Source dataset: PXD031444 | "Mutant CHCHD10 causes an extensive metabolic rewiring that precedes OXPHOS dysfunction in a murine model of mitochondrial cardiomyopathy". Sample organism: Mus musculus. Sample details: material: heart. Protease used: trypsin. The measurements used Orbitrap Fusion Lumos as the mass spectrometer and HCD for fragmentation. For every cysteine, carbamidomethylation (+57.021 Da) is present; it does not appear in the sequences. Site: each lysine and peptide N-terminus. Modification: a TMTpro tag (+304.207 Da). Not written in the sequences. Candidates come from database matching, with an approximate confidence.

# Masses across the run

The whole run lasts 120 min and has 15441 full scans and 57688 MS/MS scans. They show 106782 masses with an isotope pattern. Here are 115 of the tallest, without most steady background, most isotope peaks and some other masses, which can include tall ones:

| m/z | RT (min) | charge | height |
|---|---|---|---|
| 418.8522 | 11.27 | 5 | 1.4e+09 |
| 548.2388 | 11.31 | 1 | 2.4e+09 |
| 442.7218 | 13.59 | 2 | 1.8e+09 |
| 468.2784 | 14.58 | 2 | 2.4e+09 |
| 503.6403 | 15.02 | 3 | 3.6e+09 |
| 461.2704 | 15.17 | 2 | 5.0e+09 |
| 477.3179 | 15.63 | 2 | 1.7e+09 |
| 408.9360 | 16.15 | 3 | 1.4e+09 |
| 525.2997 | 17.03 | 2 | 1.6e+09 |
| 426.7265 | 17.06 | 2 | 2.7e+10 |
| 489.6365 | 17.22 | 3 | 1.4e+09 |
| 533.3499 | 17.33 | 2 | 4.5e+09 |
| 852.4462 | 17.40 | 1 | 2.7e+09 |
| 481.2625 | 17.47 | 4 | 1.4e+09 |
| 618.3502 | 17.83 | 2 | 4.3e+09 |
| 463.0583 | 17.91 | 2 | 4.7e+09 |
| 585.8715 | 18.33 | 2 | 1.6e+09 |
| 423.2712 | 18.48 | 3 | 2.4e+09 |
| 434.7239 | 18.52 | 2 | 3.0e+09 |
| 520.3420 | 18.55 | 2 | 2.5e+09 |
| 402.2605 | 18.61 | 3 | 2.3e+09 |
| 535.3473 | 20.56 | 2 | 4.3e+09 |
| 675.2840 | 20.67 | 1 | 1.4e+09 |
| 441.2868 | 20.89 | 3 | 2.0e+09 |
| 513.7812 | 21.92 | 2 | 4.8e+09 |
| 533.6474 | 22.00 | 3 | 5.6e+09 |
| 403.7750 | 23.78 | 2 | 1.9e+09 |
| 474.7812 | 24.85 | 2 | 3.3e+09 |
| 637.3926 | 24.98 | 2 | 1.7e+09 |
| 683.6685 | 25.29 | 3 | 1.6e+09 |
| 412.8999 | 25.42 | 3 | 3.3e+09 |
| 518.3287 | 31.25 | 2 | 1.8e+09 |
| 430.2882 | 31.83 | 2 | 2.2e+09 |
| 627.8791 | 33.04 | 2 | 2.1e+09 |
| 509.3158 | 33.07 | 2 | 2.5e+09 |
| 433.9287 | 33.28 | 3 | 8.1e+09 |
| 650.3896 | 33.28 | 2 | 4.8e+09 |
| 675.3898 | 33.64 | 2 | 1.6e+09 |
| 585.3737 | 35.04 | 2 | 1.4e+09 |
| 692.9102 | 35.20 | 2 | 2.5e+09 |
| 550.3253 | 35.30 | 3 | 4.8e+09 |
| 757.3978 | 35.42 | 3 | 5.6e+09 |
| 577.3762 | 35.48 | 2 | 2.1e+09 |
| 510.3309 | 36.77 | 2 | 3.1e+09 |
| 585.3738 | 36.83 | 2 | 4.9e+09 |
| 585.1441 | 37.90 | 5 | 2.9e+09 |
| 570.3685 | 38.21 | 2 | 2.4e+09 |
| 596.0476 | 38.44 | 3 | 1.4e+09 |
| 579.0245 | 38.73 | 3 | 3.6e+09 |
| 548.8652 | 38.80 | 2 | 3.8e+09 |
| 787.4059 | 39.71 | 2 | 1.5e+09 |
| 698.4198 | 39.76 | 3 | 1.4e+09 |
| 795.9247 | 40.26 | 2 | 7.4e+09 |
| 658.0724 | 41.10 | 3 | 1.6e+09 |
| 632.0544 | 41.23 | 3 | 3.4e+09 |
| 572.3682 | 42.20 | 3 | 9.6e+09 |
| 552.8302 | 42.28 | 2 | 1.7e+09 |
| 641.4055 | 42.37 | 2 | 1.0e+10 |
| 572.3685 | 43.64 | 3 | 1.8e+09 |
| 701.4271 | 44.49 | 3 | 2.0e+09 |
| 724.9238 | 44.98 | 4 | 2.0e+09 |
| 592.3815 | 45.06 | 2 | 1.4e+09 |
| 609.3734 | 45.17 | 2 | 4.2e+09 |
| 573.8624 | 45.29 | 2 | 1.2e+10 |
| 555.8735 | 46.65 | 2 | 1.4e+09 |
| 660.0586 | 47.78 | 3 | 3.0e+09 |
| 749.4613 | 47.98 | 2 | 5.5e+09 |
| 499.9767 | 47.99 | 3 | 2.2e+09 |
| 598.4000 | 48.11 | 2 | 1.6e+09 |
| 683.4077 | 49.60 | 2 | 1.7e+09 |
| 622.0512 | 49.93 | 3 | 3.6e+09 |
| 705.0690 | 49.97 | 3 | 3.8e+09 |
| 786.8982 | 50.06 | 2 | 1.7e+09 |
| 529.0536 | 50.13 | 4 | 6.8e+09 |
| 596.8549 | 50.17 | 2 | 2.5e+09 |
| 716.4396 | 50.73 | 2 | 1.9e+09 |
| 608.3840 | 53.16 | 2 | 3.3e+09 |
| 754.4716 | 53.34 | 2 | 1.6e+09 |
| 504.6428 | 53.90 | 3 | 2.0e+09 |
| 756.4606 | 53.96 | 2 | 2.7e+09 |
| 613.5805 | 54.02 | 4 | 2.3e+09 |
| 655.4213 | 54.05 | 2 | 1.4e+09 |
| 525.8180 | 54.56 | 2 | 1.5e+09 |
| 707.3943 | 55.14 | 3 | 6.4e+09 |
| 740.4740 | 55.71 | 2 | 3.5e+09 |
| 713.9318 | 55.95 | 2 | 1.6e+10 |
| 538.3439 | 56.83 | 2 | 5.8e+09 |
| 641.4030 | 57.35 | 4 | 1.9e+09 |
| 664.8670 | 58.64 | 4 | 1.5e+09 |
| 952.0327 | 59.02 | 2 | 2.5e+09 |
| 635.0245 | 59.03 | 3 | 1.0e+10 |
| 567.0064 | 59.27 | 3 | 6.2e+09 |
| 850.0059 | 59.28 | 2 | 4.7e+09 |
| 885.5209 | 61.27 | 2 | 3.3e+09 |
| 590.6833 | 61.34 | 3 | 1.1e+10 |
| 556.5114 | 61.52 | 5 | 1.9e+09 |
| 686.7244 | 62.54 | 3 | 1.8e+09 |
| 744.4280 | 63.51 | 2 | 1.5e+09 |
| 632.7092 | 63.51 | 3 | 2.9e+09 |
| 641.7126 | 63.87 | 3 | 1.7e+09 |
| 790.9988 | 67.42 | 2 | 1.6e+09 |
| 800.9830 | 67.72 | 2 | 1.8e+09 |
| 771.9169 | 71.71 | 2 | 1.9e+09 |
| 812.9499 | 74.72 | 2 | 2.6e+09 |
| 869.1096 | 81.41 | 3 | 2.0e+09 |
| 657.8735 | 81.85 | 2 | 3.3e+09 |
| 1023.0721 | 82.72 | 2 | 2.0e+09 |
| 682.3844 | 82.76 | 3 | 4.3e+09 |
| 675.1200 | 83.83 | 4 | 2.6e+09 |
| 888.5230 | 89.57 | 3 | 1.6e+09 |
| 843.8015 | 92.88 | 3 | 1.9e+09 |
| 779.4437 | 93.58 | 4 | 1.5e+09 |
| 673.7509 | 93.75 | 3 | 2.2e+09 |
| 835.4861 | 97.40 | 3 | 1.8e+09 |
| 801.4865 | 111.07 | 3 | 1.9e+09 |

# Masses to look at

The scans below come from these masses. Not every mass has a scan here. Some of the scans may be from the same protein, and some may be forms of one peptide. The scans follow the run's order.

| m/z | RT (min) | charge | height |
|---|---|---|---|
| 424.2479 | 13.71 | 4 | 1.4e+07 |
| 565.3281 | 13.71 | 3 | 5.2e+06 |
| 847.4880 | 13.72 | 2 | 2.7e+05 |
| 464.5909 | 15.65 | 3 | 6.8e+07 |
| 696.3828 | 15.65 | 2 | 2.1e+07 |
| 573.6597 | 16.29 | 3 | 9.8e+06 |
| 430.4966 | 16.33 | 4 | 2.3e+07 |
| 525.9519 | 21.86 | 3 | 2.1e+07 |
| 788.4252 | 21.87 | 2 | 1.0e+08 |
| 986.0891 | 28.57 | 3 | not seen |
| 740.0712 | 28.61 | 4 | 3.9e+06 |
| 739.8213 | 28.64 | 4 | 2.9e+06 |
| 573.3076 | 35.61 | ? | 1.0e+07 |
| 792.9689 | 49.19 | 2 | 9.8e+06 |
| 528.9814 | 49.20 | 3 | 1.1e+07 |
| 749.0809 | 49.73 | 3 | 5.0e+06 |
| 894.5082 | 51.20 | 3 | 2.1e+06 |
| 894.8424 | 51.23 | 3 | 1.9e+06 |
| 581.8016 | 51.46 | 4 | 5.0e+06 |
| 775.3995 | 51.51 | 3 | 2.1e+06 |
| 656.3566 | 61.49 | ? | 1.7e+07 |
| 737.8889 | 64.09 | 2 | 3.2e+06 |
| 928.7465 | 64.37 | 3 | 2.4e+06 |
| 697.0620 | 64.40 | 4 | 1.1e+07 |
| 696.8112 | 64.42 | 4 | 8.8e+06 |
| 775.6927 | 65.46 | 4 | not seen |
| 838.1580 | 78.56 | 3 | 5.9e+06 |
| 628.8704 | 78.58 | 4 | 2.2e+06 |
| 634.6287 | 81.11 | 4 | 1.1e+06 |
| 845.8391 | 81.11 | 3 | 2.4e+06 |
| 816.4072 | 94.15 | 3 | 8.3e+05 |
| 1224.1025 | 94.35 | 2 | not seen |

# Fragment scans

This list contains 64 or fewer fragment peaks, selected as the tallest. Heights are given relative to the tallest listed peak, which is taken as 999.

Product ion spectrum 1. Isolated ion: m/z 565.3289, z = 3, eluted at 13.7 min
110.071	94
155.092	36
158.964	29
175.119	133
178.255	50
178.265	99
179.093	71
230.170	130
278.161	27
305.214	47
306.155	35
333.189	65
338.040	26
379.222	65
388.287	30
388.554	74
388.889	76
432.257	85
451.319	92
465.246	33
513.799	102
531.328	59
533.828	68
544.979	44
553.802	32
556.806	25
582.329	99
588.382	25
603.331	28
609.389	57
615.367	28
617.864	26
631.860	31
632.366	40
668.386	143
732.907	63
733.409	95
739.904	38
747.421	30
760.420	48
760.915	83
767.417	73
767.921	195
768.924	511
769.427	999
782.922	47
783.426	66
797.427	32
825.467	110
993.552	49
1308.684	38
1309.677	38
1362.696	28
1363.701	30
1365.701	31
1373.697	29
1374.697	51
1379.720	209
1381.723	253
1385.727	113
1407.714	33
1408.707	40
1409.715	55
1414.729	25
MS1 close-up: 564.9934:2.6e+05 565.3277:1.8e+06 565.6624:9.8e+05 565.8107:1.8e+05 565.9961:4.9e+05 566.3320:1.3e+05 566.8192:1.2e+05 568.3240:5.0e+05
Candidate: CKEHVVGTR
Assignment confidence: firm, 99%
Source protein: Laminin subunit beta-2 (Lamb2, Q61292)
Fragment assignments: 175.119 y1, 333.189 y3, 432.257 y4, 531.328 y5, 668.386 y6, 797.427 y7, 615.367 y8^2+, 465.246 b1, 513.799 b3^2+, 582.329 b4^2+, 631.860 b5^2+, 110.071 imm H, 305.214 intact tag, 632.366 b5^2+ 13C

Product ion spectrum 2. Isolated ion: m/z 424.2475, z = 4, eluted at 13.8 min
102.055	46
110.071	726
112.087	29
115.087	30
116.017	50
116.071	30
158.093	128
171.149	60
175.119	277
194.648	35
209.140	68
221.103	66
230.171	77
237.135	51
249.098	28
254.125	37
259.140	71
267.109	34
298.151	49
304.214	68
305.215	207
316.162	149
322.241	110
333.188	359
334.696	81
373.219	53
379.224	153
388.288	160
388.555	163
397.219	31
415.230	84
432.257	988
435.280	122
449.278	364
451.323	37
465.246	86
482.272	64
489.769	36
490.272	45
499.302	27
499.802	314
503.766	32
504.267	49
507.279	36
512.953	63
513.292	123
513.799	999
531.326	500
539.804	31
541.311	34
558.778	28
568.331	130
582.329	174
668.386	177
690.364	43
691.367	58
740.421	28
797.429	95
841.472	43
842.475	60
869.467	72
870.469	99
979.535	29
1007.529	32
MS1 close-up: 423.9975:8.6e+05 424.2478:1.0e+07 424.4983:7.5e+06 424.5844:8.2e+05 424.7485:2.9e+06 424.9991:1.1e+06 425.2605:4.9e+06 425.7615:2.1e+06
The same neutral mass as scan 1, at another charge and at about the same time. Recurring here: that scan's b3^2+, b4^2+, y1, y3, y4, y5, y6 and y7.
Candidate: CKEHVVGTR
Assignment confidence: firm, 99%
Source protein: Laminin subunit beta-2 (Lamb2, Q61292)
Fragment assignments: 175.119 y1, 333.188 y3, 432.257 y4, 531.326 y5, 668.386 y6, 334.696 y6^2+, 797.429 y7, 465.246 b1, 449.278 b2^2+, 513.799 b3^2+, 582.329 b4^2+, 388.555 b4^3+, 158.093 y1-NH3, 259.140 y2-NH3, 316.162 y3-NH3, 415.230 y4-NH3, 209.140 internal HV-CO, 237.135 internal HV, 249.098 internal EH-H2O, 267.109 internal EH, 102.055 imm E, 110.071 imm H, 112.087 imm R-NH3, 305.215 intact tag

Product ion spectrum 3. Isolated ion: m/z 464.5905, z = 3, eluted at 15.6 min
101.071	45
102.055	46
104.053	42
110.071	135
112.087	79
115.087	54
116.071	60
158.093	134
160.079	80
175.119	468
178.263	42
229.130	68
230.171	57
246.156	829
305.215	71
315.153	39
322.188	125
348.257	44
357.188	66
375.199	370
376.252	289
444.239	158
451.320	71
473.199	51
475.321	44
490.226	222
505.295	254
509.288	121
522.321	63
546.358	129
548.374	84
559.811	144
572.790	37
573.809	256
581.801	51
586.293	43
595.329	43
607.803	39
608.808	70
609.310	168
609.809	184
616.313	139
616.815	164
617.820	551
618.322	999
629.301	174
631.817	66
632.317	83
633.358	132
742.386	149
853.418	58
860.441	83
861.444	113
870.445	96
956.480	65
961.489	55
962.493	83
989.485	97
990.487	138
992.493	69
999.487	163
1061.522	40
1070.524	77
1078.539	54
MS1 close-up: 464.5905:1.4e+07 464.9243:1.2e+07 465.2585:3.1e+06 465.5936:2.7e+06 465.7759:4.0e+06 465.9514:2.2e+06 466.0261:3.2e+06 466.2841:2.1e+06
Candidate: AEQLRDEAR
Assignment confidence: firm, 99%
Source protein: Laminin subunit beta-2 (Lamb2, Q61292)
Fragment assignments: 175.119 y1, 246.156 y2, 375.199 y3, 490.226 y4, 444.239 y7^2+, 376.252 b1, 505.295 b2, 633.358 b3, 509.288 b6^2+, 573.809 b7^2+, 158.093 y1-NH3, 229.130 y2-NH3, 357.188 y3-H2O, 473.199 y4-NH3, 629.301 y5-NH3, 315.153 y5-NH3^2+, 742.386 y6-NH3, 870.445 y7-NH3, 999.487 y8-NH3, 348.257 a1, 101.071 imm Q, 102.055 imm E, 112.087 imm R-NH3, 305.215 intact tag

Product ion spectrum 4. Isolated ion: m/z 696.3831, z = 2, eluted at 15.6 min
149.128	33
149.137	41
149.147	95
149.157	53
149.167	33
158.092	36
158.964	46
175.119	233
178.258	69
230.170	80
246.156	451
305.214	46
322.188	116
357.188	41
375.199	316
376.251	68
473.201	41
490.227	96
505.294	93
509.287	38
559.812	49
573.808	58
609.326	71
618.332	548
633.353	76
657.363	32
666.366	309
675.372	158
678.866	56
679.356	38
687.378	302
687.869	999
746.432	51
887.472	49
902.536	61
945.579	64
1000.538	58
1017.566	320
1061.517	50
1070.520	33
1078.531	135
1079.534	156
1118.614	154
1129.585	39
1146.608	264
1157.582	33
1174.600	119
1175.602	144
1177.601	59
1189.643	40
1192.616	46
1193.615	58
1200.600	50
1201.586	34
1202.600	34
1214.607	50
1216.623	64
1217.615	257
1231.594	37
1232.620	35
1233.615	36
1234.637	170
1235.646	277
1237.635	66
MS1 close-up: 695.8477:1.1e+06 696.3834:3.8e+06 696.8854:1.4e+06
Same neutral mass as scan 3, at another charge and at about the same time. The peaks in common include that scan's b2, b3, b6^2+, b7^2+, y1, y2, y3 and y4.
Candidate: AEQLRDEAR
Assignment confidence: firm, 99%
Source protein: Laminin subunit beta-2 (Lamb2, Q61292)
Fragment assignments: 175.119 y1, 246.156 y2, 375.199 y3, 490.227 y4, 887.472 y7, 376.251 b1, 505.294 b2, 633.353 b3, 746.432 b4, 902.536 b5, 1017.566 b6, 509.287 b6^2+, 1146.608 b7, 573.808 b7^2+, 609.326 b8^2+, 158.092 y1-NH3, 357.188 y3-H2O, 473.201 y4-NH3, 1000.538 b6-NH3, 1129.585 b7-NH3, 1118.614 a7, 687.378 prec-H2O^2+, 687.869 prec-NH3^2+, 305.214 intact tag

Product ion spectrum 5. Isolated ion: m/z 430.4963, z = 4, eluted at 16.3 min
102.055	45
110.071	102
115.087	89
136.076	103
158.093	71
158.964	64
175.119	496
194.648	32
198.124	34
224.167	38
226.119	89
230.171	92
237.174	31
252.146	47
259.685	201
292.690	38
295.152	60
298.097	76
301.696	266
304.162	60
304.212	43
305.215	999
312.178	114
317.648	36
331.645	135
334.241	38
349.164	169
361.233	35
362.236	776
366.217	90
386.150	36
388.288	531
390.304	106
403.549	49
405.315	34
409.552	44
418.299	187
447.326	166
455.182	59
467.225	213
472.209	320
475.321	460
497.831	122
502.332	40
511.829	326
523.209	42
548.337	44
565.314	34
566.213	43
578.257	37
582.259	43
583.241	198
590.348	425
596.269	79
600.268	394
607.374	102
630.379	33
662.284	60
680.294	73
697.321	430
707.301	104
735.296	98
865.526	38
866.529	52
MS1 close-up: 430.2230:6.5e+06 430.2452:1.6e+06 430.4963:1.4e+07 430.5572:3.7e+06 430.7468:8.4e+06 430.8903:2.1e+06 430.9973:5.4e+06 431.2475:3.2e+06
Candidate: GIDKPQCHR
Assignment confidence: firm, 99%
Source protein: Laminin subunit beta-2 (Lamb2, Q61292)
Fragment assignments: 175.119 y1, 312.178 y2, 472.209 y3, 600.268 y4, 697.321 y5, 349.164 y5^2+, 565.314 y6^2+, 362.236 b1, 475.321 b2, 590.348 b3, 511.829 b4^2+, 158.093 y1-NH3, 295.152 y2-NH3, 455.182 y3-NH3, 582.259 y4-H2O, 583.241 y4-NH3, 680.294 y5-NH3, 334.241 a1, 447.326 a2, 198.124 internal PQ-CO, 226.119 internal PQ, 298.097 internal CH, 386.150 internal PQC, 523.209 internal PQCH, 548.337 internal DK, 110.071 imm H, 305.215 intact tag

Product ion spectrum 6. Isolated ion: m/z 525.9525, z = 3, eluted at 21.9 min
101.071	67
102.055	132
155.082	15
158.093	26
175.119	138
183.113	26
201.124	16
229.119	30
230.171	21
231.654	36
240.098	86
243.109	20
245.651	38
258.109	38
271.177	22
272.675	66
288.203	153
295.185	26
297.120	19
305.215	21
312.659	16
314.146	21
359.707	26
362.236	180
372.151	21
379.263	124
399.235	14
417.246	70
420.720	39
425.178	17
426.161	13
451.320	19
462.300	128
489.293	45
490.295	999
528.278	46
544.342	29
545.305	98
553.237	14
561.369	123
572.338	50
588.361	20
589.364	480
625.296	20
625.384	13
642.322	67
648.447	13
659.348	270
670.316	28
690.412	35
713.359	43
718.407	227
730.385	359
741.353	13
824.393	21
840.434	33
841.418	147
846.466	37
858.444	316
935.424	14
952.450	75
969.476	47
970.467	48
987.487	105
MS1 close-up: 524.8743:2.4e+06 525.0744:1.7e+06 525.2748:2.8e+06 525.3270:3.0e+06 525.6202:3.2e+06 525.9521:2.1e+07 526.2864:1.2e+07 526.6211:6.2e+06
Candidate: GQVEQANQELR
Assignment confidence: firm, 99%
Source protein: Laminin subunit beta-2 (Lamb2, Q61292)
Fragment assignments: 175.119 y1, 288.203 y2, 417.246 y3, 545.305 y4, 659.348 y5, 730.385 y6, 858.444 y7, 987.487 y8, 362.236 b1, 490.295 b2, 589.364 b3, 718.407 b4, 846.466 b5, 158.093 y1-NH3, 271.177 y2-NH3, 399.235 y3-H2O, 528.278 y4-NH3, 642.322 y5-NH3, 713.359 y6-NH3, 840.434 y7-H2O, 841.418 y7-NH3, 420.720 y7-H2O^2+, 969.476 y8-H2O, 970.467 y8-NH3, 572.338 b3-NH3, 462.300 a2, 561.369 a3, 690.412 a4, 201.124 internal VE-CO, 229.119 internal VE, 240.098 internal EQ-H2O, 243.109 internal NQ, 258.109 internal EQ, 314.146 internal QAN, 372.151 internal NQE, 101.071 imm Q, 102.055 imm E, 305.215 intact tag

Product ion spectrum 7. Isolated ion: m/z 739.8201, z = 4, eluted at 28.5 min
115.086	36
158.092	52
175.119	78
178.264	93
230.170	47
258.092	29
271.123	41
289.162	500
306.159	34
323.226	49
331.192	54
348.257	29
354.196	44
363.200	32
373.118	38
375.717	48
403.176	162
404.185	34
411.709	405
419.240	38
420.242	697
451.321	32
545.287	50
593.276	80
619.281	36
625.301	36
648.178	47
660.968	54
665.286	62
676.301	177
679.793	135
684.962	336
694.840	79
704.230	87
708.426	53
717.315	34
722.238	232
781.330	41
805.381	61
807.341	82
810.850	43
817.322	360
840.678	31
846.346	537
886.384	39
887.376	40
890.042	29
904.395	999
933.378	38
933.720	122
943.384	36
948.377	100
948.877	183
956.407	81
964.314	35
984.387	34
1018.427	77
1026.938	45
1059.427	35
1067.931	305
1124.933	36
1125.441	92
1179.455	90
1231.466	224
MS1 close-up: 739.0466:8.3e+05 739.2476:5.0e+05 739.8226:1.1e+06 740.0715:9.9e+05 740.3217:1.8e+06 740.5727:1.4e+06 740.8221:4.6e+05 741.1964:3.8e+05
Candidate: DMRDPAVCRPCDCDPMGSQDGGR
Assignment confidence: firm, 99%
Source protein: Laminin subunit beta-2 (Lamb2, Q61292)
Fragment assignments: 175.119 y1, 289.162 y3, 404.185 y4, 619.281 y6, 676.301 y7, 807.341 y8, 904.395 y9, 1179.455 y11, 1067.931 y19^2+, 1125.441 y20^2+, 846.346 y22^3+, 420.242 b1, 354.196 b3^2+, 411.709 b4^2+, 545.287 b7^2+, 625.301 b8^2+, 593.276 b12^3+, 1026.938 b14^2+, 684.962 b14^3+, 717.315 b15^3+, 890.042 b20^3+, 158.092 y1-NH3, 886.384 y9-H2O, 887.376 y9-NH3, 1059.427 y19-NH3^2+, 805.381 b4-NH3, 694.840 b9-NH3^2+, 1018.427 b14-NH3^2+, 258.092 internal PC, 373.118 internal PCD, 403.176 internal MRD, 648.178 internal PCDCD

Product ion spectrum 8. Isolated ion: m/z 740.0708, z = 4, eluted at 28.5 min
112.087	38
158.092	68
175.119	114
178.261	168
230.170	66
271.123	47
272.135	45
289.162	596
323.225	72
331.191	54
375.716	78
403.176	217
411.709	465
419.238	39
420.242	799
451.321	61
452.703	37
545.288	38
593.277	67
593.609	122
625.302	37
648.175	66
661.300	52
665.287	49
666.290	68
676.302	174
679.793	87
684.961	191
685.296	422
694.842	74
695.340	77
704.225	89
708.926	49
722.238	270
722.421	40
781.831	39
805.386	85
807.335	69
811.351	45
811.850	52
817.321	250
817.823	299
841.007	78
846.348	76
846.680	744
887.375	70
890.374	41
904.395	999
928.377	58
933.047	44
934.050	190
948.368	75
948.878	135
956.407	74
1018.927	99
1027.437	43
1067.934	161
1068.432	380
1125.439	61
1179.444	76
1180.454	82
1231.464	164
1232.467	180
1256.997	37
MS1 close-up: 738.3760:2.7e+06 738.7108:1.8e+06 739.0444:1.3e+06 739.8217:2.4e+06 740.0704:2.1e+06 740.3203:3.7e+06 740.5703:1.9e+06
Candidate: DMRDPAVCRPCDCDPMGSQDGGR at M+1
Assignment confidence: firm, 99%
Source protein: Laminin subunit beta-2 (Lamb2, Q61292)
Fragment assignments: 175.119 y1, 289.162 y3, 676.302 y7, 807.335 y8, 904.395 y9, 452.703 y9^2+, 1179.444 y11, 1067.934 y19^2+, 1125.439 y20^2+, 846.348 y22^3+, 420.242 b1, 411.709 b4^2+, 545.288 b7^2+, 625.302 b8^2+, 593.277 b12^3+, 684.961 b14^3+, 158.092 y1-NH3, 272.135 y3-NH3, 887.375 y9-NH3, 805.386 b4-NH3, 694.842 b9-NH3^2+, 403.176 internal MRD, 648.175 internal PCDCD, 112.087 imm R-NH3, 593.609 b12^3+ 13C, 685.296 b14^3+ 13C, 695.340 b9-NH3^2+ 13C, 846.680 y22^3+ 13C, 1068.432 y19^2+ 13C, 1180.454 y11 13C

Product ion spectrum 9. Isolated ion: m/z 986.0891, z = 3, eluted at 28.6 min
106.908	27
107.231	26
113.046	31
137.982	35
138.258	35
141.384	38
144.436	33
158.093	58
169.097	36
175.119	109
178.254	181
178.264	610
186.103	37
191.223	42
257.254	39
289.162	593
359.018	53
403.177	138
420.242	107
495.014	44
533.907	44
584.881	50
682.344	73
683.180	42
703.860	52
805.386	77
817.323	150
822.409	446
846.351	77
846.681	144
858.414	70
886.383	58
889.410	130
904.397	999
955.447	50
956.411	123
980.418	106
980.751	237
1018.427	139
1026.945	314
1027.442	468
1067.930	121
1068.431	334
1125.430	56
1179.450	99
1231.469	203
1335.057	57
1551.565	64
Same neutral mass as scan 7, in a different charge state and at about the same time. Shared peaks include that scan's b1, b14^2+, y1, y3, y9, y11, y19^2+ and y22^3+.
Candidate: DMRDPAVCRPCDCDPMGSQDGGR
Assignment confidence: good, 90%
Source protein: Laminin subunit beta-2 (Lamb2, Q61292)
Fragment assignments: 175.119 y1, 289.162 y3, 904.397 y9, 1179.450 y11, 1551.565 y14, 1067.930 y19^2+, 846.351 y22^3+, 420.242 b1, 822.409 b4, 889.410 b12^2+, 1026.945 b14^2+, 158.093 y1-NH3, 886.383 y9-H2O, 805.386 b4-NH3, 1018.427 b14-NH3^2+, 980.418 prec-NH3^3+, 169.097 internal PA, 403.177 internal MRD, 846.681 y22^3+ 13C, 980.751 prec-NH3^3+ 13C, 1027.442 b14^2+ 13C

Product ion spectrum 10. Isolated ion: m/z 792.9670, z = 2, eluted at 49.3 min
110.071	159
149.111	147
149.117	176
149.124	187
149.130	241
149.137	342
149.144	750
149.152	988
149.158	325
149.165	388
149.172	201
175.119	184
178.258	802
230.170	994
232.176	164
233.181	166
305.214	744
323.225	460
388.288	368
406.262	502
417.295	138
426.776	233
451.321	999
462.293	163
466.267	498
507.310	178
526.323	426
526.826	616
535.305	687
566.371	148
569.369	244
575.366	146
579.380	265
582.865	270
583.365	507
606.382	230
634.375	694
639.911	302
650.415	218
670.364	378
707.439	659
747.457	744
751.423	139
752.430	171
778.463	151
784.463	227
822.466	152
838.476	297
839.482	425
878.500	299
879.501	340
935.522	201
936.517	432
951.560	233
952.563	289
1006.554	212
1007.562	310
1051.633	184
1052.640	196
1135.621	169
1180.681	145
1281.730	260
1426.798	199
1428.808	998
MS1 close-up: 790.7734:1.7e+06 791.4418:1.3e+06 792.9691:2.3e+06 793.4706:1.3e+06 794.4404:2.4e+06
Candidate: TEVLMGAQK
Assignment confidence: firm, 99%
Source protein: Laminin subunit beta-2 (Lamb2, Q61292)
Fragment assignments: 451.321 y1, 579.380 y2, 650.415 y3, 707.439 y4, 838.476 y5, 951.560 y6, 406.262 b1, 535.305 b2, 634.375 b3, 747.457 b4, 878.500 b5, 935.522 b6, 1006.554 b7, 507.310 a2, 606.382 a3, 784.463 prec-NH3^2+, 305.214 intact tag

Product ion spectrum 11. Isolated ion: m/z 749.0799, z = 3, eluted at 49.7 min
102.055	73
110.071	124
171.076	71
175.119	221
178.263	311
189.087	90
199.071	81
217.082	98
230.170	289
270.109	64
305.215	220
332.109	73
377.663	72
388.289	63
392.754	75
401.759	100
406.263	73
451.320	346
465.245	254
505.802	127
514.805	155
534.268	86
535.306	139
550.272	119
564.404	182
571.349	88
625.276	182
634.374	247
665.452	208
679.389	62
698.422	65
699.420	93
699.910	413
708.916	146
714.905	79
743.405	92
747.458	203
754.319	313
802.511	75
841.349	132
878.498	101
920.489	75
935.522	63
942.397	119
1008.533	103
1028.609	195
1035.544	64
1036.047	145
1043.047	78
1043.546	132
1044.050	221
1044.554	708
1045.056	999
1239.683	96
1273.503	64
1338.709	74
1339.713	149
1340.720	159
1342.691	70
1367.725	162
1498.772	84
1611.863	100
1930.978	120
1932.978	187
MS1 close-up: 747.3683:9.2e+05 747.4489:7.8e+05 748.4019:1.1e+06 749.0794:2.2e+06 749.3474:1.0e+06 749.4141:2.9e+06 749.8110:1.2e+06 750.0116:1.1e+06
Compared with scan 10, this peptide measures about 660.30 Da heavier. The peaks in common include that scan's b1, b2, b3, b4, b5 and b6. Moved by the same mass: that scan's y2 to 1239.683 (y7 here), y4 to 1367.725 (y9 here), y5 to 1498.772 (y10 here), y6 to 1611.863 (y11 here).
Candidate: TEVLMGAQKENFNR
Assignment confidence: firm, 99%
Source protein: Laminin subunit beta-2 (Lamb2, Q61292)
Fragment assignments: 175.119 y1, 550.272 y4, 1239.683 y7, 1367.725 y9, 1498.772 y10, 1611.863 y11, 920.489 y13^2+, 406.263 b1, 535.306 b2, 634.374 b3, 747.458 b4, 878.498 b5, 935.522 b6, 1036.047 b13^2+, 743.405 prec-NH3^3+, 102.055 imm E, 305.215 intact tag

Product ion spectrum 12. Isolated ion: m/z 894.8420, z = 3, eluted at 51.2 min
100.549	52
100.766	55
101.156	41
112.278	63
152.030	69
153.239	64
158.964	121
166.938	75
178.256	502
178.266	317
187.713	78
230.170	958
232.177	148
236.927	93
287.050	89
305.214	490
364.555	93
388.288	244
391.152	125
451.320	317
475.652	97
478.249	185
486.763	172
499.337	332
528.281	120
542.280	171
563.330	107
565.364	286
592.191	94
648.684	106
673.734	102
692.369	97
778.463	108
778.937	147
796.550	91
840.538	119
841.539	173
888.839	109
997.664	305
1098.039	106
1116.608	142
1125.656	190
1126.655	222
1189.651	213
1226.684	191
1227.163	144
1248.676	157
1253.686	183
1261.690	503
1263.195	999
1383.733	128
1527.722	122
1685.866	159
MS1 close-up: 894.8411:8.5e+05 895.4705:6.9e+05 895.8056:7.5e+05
Candidate: SKWDEEWDKNK at M+1
Assignment confidence: firm, 99%
Source protein: Clathrin interactor 1 (Clint1, Q99KN9)
Fragment assignments: 451.320 y1, 565.364 y2, 997.664 y3, 499.337 y3^2+, 778.937 y7^2+, 1125.656 b4, 563.330 b4^2+, 1383.733 b6, 692.369 b6^2+, 796.550 a2, 888.839 prec-NH3^3+, 305.214 intact tag, 1126.655 b4 13C

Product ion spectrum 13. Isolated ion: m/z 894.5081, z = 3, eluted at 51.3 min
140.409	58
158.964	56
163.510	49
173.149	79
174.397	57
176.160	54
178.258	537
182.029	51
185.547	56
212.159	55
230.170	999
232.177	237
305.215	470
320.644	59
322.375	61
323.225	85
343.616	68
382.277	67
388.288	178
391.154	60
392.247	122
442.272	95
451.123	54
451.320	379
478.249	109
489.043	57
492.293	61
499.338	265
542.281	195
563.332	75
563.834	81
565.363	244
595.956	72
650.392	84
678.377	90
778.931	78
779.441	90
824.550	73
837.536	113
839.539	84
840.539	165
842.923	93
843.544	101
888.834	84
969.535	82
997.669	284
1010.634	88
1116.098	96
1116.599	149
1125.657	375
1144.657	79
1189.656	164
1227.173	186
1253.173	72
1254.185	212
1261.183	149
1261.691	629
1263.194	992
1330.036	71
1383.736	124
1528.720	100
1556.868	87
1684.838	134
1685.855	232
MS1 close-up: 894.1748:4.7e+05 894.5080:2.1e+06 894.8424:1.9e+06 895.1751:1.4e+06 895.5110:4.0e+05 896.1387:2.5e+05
Candidate: SKWDEEWDKNK
Assignment confidence: firm, 99%
Source protein: Clathrin interactor 1 (Clint1, Q99KN9)
Fragment assignments: 451.320 y1, 565.363 y2, 997.669 y3, 499.338 y3^2+, 1556.868 y7, 778.931 y7^2+, 392.247 b1, 824.550 b2, 1010.634 b3, 1125.657 b4, 563.332 b4^2+, 1383.736 b6, 1684.838 b8, 842.923 b8^2+, 1116.098 b10^2+, 888.834 prec-NH3^3+, 305.215 intact tag, 563.834 b4^2+ 13C, 1116.599 b10^2+ 13C, 1685.855 b8 13C

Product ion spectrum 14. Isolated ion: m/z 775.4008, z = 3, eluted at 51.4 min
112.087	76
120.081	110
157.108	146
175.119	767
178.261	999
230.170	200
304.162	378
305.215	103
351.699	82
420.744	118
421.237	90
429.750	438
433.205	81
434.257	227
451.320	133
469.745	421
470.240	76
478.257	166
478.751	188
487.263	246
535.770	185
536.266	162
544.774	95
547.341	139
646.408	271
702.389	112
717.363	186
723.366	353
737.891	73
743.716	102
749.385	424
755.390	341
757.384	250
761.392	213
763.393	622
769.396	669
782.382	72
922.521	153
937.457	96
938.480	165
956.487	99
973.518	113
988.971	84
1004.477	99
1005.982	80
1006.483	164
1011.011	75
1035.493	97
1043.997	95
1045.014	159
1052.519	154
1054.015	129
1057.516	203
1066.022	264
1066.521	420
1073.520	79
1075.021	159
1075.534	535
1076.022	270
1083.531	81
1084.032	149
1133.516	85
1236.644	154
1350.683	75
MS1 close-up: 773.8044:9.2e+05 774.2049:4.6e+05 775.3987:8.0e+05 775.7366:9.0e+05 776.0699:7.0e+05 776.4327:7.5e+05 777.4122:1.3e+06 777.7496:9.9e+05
Candidate: ELVEFAQDDDRLREER
Assignment confidence: firm, 99%
Source protein: Clathrin interactor 1 (Clint1, Q99KN9)
Fragment assignments: 175.119 y1, 304.162 y2, 433.205 y3, 702.389 y5, 351.699 y5^2+, 429.750 y6^2+, 973.518 y7, 487.263 y7^2+, 544.774 y8^2+, 434.257 b1, 547.341 b2, 646.408 b3, 922.521 b5, 1236.644 b8, 1011.011 b14^2+, 1075.534 b15^2+, 157.108 y1-H2O, 420.744 y6-H2O^2+, 421.237 y6-NH3^2+, 956.487 y7-NH3, 478.257 y7-H2O^2+, 478.751 y7-NH3^2+, 535.770 y8-H2O^2+, 536.266 y8-NH3^2+, 937.457 y15-NH3^2+, 769.396 prec-H2O^3+, 112.087 imm R-NH3, 120.081 imm F, 305.215 intact tag

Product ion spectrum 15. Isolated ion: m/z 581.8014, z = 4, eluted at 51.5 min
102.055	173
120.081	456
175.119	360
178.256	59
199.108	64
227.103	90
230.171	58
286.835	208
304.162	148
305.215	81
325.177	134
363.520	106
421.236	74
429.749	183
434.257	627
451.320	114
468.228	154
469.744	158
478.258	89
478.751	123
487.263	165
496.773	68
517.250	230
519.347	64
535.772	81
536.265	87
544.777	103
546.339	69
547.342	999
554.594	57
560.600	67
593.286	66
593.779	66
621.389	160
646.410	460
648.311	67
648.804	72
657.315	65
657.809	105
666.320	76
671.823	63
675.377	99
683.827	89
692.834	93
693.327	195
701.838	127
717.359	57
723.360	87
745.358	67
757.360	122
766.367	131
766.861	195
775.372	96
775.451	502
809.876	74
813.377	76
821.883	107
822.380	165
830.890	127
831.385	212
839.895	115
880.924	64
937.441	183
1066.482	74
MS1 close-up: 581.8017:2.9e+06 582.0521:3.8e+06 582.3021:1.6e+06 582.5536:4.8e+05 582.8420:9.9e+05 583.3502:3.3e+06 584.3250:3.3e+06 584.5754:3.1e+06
Same neutral mass as scan 14, in a different charge state and at about the same time. Recurring here: scan 14's b1, b2, b3, y1, y2, y6^2+, y7^2+ and y8^2+.
Candidate: ELVEFAQDDDRLREER
Assignment confidence: firm, 99%
Source protein: Clathrin interactor 1 (Clint1, Q99KN9)
Fragment assignments: 175.119 y1, 304.162 y2, 429.749 y6^2+, 286.835 y6^3+, 487.263 y7^2+, 325.177 y7^3+, 544.777 y8^2+, 363.520 y8^3+, 666.320 y10^2+, 701.838 y11^2+, 468.228 y11^3+, 775.372 y12^2+, 517.250 y12^3+, 839.895 y13^2+, 593.286 y14^3+, 434.257 b1, 547.342 b2, 646.410 b3, 775.451 b4, 717.359 b15^3+, 421.236 y6-NH3^2+, 478.258 y7-H2O^2+, 478.751 y7-NH3^2+, 535.772 y8-H2O^2+, 536.265 y8-NH3^2+, 593.779 y9-NH3^2+, 657.315 y10-H2O^2+, 657.809 y10-NH3^2+, 692.834 y11-H2O^2+, 693.327 y11-NH3^2+, 766.367 y12-H2O^2+, 766.861 y12-NH3^2+, 830.890 y13-H2O^2+, 831.385 y13-NH3^2+, 519.347 a2, 102.055 imm E, 120.081 imm F, 305.215 intact tag

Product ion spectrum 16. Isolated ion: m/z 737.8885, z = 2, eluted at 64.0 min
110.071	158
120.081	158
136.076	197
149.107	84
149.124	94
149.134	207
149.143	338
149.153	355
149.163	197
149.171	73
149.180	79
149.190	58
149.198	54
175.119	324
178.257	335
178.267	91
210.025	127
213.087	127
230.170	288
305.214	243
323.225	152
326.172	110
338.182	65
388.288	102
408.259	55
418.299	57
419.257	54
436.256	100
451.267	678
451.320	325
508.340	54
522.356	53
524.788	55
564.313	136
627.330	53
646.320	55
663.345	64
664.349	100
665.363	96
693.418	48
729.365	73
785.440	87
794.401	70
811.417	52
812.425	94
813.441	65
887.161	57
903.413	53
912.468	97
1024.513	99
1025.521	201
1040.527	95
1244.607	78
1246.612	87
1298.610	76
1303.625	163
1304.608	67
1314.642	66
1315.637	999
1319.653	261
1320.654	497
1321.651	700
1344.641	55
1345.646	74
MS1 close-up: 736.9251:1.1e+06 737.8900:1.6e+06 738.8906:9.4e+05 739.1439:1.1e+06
Candidate: MQTFPDLYR
Assignment confidence: firm, 99%
Source protein: Mitochondrial ornithine transporter 1 (Slc25a15, Q9WVD5)
Fragment assignments: 175.119 y1, 338.182 y2, 451.267 y3, 663.345 y5, 436.256 b1, 564.313 b2, 665.363 b3, 812.425 b4, 1024.513 b6, 646.320 y5-NH3, 408.259 a1, 729.365 prec-NH3^2+, 326.172 internal PDL, 120.081 imm F, 136.076 imm Y, 305.214 intact tag

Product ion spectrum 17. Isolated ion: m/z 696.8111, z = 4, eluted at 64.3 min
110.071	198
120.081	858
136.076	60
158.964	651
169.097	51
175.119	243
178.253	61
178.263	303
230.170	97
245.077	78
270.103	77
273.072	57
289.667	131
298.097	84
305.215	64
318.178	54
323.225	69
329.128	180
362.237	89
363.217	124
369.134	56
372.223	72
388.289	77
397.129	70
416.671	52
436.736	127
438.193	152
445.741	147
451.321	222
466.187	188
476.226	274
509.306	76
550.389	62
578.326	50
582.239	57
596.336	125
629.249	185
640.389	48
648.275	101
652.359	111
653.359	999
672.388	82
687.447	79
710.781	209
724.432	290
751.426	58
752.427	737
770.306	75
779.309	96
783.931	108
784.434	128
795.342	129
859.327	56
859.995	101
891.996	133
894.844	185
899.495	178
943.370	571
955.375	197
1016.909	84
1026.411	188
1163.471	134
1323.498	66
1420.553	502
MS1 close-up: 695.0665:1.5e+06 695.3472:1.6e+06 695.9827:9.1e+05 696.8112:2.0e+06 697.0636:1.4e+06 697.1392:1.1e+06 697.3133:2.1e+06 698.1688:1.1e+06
Candidate: GFSGVFPACHPCHACFGDWDR
Assignment confidence: firm, 99%
Source protein: Laminin subunit beta-2 (Lamb2, Q61292)
Fragment assignments: 175.119 y1, 476.226 y3, 648.275 y5, 795.342 y6, 955.375 y7, 1026.411 y8, 1163.471 y9, 582.239 y9^2+, 1323.498 y10, 1420.553 y11, 710.781 y11^2+, 779.309 y12^2+, 859.327 y13^2+, 894.844 y14^2+, 943.370 y15^2+, 629.249 y15^3+, 1016.909 y16^2+, 362.237 b1, 509.306 b2, 596.336 b3, 653.359 b4, 752.427 b5, 899.495 b6, 770.306 y12-H2O^2+, 578.326 b3-H2O, 724.432 a5, 169.097 internal PA, 270.103 internal CH-CO, 298.097 internal CH, 329.128 internal PAC, 369.134 internal ACH, 466.187 internal PACH, 110.071 imm H, 120.081 imm F, 305.215 intact tag

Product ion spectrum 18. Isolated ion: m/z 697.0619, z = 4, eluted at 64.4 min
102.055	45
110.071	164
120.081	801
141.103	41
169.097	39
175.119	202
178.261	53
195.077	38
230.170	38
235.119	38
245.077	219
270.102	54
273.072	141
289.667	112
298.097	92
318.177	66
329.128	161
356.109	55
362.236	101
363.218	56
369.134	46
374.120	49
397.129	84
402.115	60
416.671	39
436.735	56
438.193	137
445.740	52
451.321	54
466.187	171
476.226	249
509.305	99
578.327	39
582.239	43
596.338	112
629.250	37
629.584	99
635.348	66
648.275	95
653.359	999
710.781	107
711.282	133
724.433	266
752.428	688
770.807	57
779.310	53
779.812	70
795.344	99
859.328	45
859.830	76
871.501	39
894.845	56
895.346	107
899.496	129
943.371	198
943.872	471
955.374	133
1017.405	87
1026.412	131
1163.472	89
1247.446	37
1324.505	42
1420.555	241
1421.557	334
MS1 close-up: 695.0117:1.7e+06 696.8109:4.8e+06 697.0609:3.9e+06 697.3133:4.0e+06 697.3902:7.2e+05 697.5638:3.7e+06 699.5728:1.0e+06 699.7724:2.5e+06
Candidate: GFSGVFPACHPCHACFGDWDR at M+1
Assignment confidence: firm, 99%
Source protein: Laminin subunit beta-2 (Lamb2, Q61292)
Fragment assignments: 175.119 y1, 476.226 y3, 648.275 y5, 795.344 y6, 955.374 y7, 1026.412 y8, 1163.472 y9, 582.239 y9^2+, 1420.555 y11, 710.781 y11^2+, 779.310 y12^2+, 859.328 y13^2+, 894.845 y14^2+, 943.371 y15^2+, 629.250 y15^3+, 362.236 b1, 509.305 b2, 596.338 b3, 653.359 b4, 752.428 b5, 899.496 b6, 578.327 b3-H2O, 635.348 b4-H2O, 724.433 a5, 871.501 a6, 141.103 internal PA-CO, 169.097 internal PA, 235.119 internal HP, 270.102 internal CH-CO, 298.097 internal CH, 329.128 internal PAC, 369.134 internal ACH, 466.187 internal PACH, 110.071 imm H, 120.081 imm F, 629.584 y15^3+ 13C, 711.282 y11^2+ 13C, 779.812 y12^2+ 13C, 859.830 y13^2+ 13C, 895.346 y14^2+ 13C, 943.872 y15^2+ 13C, 1421.557 y11 13C

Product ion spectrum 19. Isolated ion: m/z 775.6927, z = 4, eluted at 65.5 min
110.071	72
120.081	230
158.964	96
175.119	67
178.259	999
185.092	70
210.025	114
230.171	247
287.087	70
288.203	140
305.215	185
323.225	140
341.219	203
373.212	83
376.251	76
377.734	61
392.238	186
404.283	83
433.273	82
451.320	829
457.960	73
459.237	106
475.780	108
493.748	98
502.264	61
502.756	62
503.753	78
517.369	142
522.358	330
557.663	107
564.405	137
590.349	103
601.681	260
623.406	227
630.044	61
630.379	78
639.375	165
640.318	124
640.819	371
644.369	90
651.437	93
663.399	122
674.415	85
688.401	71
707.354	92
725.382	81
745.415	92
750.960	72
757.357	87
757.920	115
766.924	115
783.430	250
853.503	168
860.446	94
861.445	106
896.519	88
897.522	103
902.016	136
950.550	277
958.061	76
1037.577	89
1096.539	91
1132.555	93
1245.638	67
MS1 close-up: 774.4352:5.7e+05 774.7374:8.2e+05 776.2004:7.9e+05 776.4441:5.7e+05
Candidate: VIHEVGKESTNIFSPSDSLK
Assignment confidence: firm, 99%
Source protein: Ataxin-10 (Atxn10, P28658)
Fragment assignments: 451.320 y1, 564.405 y2, 651.437 y3, 853.503 y5, 950.550 y6, 475.780 y6^2+, 1037.577 y7, 404.283 b1, 517.369 b2, 392.238 b4^2+, 457.960 b7^3+, 750.960 b8^2+, 902.016 b11^2+, 601.681 b11^3+, 639.375 b12^3+, 688.401 b13^3+, 110.071 imm H, 120.081 imm F, 305.215 intact tag

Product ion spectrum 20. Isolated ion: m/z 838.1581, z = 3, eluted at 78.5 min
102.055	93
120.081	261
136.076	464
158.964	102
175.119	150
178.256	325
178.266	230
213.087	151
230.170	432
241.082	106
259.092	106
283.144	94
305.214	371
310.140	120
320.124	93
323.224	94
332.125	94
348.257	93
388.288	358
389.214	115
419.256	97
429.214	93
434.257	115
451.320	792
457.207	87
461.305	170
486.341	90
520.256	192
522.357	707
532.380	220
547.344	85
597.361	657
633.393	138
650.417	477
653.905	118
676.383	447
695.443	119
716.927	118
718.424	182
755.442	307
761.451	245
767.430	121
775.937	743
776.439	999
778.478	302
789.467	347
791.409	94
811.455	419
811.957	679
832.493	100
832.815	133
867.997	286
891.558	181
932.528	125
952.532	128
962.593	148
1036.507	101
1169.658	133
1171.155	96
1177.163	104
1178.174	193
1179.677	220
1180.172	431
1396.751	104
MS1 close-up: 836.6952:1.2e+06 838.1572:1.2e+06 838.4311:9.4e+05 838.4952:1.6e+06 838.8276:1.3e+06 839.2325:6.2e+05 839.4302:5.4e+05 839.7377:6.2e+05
Candidate: NKLNDLEDALQQAK
Assignment confidence: firm, 99%
Source protein: Keratin, type II cytoskeletal 1 (KRT1, P04264, Homo sapiens) (or a close relative), a common contaminant
Fragment assignments: 451.320 y1, 522.357 y2, 650.417 y3, 778.478 y4, 891.558 y5, 962.593 y6, 419.256 b1, 597.361 b5^2+, 653.905 b6^2+, 718.424 b7^2+, 775.937 b8^2+, 811.455 b9^2+, 867.997 b10^2+, 633.393 y3-NH3, 761.451 y4-NH3, 767.430 b8-NH3^2+, 102.055 imm E, 305.214 intact tag, 776.439 b8^2+ 13C, 811.957 b9^2+ 13C

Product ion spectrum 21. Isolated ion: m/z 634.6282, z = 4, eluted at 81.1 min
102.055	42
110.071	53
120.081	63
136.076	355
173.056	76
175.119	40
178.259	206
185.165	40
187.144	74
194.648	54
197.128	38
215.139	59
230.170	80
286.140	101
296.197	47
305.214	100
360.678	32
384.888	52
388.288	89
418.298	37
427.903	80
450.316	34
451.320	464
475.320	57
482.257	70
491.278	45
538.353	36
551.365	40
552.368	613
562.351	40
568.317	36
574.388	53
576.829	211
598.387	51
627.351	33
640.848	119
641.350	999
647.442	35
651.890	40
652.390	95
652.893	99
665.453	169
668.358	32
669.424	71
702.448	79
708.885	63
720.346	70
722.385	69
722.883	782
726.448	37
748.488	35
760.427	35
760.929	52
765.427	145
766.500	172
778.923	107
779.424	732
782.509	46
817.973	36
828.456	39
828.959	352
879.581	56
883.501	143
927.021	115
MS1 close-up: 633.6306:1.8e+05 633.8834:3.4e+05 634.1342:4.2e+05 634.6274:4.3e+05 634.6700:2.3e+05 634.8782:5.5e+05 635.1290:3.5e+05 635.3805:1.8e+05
Candidate: ADNDKEYLVLTLTK
Assignment confidence: firm, 99%
Source protein: Phosphatidylinositol 3,4,5-trisphosphate 3-phosphatase and dual-specificity protein phosphatase PTEN (Pten, O08586)
Fragment assignments: 451.320 y1, 552.368 y2, 665.453 y3, 766.500 y4, 879.581 y5, 491.278 b2, 720.346 b4, 576.829 b5^2+, 641.350 b6^2+, 722.883 b7^2+, 779.424 b8^2+, 828.959 b9^2+, 647.442 y3-H2O, 748.488 y4-H2O, 568.317 b5-NH3^2+, 927.021 b11-H2O^2+, 187.144 internal LT-CO, 197.128 internal LT-H2O, 215.139 internal LT, 562.351 internal KE, 102.055 imm E, 136.076 imm Y, 305.214 intact tag

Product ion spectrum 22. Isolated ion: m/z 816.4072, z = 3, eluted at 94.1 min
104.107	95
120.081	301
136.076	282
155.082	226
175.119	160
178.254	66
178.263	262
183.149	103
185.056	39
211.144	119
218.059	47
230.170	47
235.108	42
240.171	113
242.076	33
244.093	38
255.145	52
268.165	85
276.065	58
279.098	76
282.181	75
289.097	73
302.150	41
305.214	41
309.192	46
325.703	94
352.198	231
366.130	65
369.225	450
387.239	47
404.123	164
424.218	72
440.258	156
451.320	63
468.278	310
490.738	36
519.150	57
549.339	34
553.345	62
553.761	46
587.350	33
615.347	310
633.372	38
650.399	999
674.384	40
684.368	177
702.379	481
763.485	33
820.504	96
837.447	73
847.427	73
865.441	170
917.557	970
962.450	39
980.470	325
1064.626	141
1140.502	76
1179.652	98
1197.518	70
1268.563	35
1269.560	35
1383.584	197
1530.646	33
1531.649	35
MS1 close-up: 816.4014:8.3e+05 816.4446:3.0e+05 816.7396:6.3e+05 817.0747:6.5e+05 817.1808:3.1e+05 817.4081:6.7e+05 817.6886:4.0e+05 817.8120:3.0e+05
Candidate: YFSYDCGADFPGIPLAPPR
Assignment confidence: firm, 99%
Source protein: Laminin subunit beta-2 (Lamb2, Q61292)
Fragment assignments: 175.119 y1, 369.225 y3, 440.258 y4, 553.345 y5, 650.399 y6, 325.703 y6^2+, 763.485 y7, 820.504 y8, 917.557 y9, 1064.626 y10, 1179.652 y11, 468.278 b1, 615.347 b2, 702.379 b3, 865.441 b4, 980.470 b5, 1140.502 b6, 1197.518 b7, 1268.563 b8, 1383.584 b9, 1530.646 b10, 255.145 y2-NH3, 352.198 y3-NH3, 633.372 y6-NH3, 684.368 b3-H2O, 847.427 b4-H2O, 962.450 b5-H2O, 587.350 a2, 674.384 a3, 837.447 a4, 155.082 internal PG, 183.149 internal IP-CO, 211.144 internal IP, 218.059 internal CG, 235.108 internal FS, 244.093 internal GAD, 268.165 internal PGI, 276.065 internal DC, 279.098 internal YD, 282.181 internal PLA, 289.097 internal CGA, 302.150 internal FPG, 366.130 internal SYD, 404.123 internal DCGA, 549.339 internal PGIPLA, 120.081 imm F, 136.076 imm Y, 305.214 intact tag, 1269.560 b8 13C, 1531.649 b10 13C

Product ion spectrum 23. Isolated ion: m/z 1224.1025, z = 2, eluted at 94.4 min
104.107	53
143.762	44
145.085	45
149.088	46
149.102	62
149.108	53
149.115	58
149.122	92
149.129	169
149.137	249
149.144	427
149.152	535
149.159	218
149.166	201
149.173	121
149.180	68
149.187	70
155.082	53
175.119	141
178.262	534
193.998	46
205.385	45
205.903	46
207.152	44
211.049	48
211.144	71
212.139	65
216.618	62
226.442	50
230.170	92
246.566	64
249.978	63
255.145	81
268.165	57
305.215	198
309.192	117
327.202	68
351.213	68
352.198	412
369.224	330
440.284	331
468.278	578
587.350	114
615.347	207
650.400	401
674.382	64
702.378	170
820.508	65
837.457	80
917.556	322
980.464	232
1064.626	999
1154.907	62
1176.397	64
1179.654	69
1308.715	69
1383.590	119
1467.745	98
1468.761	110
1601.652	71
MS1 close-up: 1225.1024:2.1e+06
The same neutral mass as scan 22, in a different charge state and at about the same time. Recurring here: that scan's b9, y1, y3, y6, y8, y9, y10 and y11.
Candidate: YFSYDCGADFPGIPLAPPR
Assignment confidence: firm, 99%
Source protein: Laminin subunit beta-2 (Lamb2, Q61292)
Fragment assignments: 175.119 y1, 369.224 y3, 650.400 y6, 820.508 y8, 917.556 y9, 1064.626 y10, 1179.654 y11, 1467.745 y14, 468.278 b1, 615.347 b2, 702.378 b3, 980.464 b5, 1383.590 b9, 255.145 y2-NH3, 351.213 y3-H2O, 352.198 y3-NH3, 440.284 a1, 587.350 a2, 674.382 a3, 155.082 internal PG, 211.144 internal IP, 268.165 internal PGI, 305.215 intact tag

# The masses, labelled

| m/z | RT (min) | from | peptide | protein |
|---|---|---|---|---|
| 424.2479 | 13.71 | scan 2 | CKEHVVGTR | Lamb2 |
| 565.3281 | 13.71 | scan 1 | CKEHVVGTR | Lamb2 |
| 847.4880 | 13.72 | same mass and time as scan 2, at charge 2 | CKEHVVGTR | Lamb2 |
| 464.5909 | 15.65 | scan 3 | AEQLRDEAR | Lamb2 |
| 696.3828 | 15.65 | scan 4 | AEQLRDEAR | Lamb2 |
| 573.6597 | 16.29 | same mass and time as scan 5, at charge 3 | GIDKPQCHR | Lamb2 |
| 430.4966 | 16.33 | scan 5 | GIDKPQCHR | Lamb2 |
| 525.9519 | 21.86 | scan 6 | GQVEQANQELR | Lamb2 |
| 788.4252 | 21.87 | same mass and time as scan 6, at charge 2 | GQVEQANQELR | Lamb2 |
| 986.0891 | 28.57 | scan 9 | DMRDPAVCRPCDCDPMGSQDGGR | Lamb2 |
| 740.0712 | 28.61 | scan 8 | DMRDPAVCRPCDCDPMGSQDGGR at M+1 | Lamb2 |
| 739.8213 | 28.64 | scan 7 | DMRDPAVCRPCDCDPMGSQDGGR | Lamb2 |
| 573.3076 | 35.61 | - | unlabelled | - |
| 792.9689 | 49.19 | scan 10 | TEVLMGAQK | Lamb2 |
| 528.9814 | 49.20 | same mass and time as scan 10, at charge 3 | TEVLMGAQK | Lamb2 |
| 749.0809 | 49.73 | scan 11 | TEVLMGAQKENFNR | Lamb2 |
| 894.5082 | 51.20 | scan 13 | SKWDEEWDKNK | Clint1 |
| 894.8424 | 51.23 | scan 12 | SKWDEEWDKNK at M+1 | Clint1 |
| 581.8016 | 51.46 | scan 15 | ELVEFAQDDDRLREER | Clint1 |
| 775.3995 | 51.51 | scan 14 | ELVEFAQDDDRLREER | Clint1 |
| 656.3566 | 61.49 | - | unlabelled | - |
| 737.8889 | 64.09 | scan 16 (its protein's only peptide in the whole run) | MQTFPDLYR | Slc25a15 (rests on one peptide) |
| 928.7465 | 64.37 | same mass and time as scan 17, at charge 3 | GFSGVFPACHPCHACFGDWDR | Lamb2 |
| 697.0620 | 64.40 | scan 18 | GFSGVFPACHPCHACFGDWDR at M+1 | Lamb2 |
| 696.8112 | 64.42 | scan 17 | GFSGVFPACHPCHACFGDWDR | Lamb2 |
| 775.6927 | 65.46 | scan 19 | VIHEVGKESTNIFSPSDSLK | Atxn10 |
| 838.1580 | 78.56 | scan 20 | NKLNDLEDALQQAK | KRT1 of Homo sapiens (or a close relative), a contaminant |
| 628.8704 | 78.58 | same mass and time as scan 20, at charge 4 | NKLNDLEDALQQAK | KRT1 of Homo sapiens (or a close relative), a contaminant |
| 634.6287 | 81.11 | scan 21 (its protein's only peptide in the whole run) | ADNDKEYLVLTLTK | Pten (rests on one peptide) |
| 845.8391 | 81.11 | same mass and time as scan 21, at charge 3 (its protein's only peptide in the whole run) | ADNDKEYLVLTLTK | Pten (rests on one peptide) |
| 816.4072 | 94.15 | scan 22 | YFSYDCGADFPGIPLAPPR | Lamb2 |
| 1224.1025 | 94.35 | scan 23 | YFSYDCGADFPGIPLAPPR | Lamb2 |

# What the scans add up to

- Scans 1, 2, 3, 4, 5, 6, 7, 8, 9, 10, 11, 17, 18, 22 and 23: 9 peptides of Laminin subunit beta-2 (Lamb2, Q61292). These scans cover residues 180-198, 403-425, 443-451, 1150-1158, 1180-1200, 1369-1382, 1504-1514 and 1732-1740 of its 1799 residues.
- Scans 12, 13, 14 and 15: 2 peptides of Clathrin interactor 1 (Clint1, Q99KN9). These scans cover residues 142-157 and 190-200 of its 631 residues.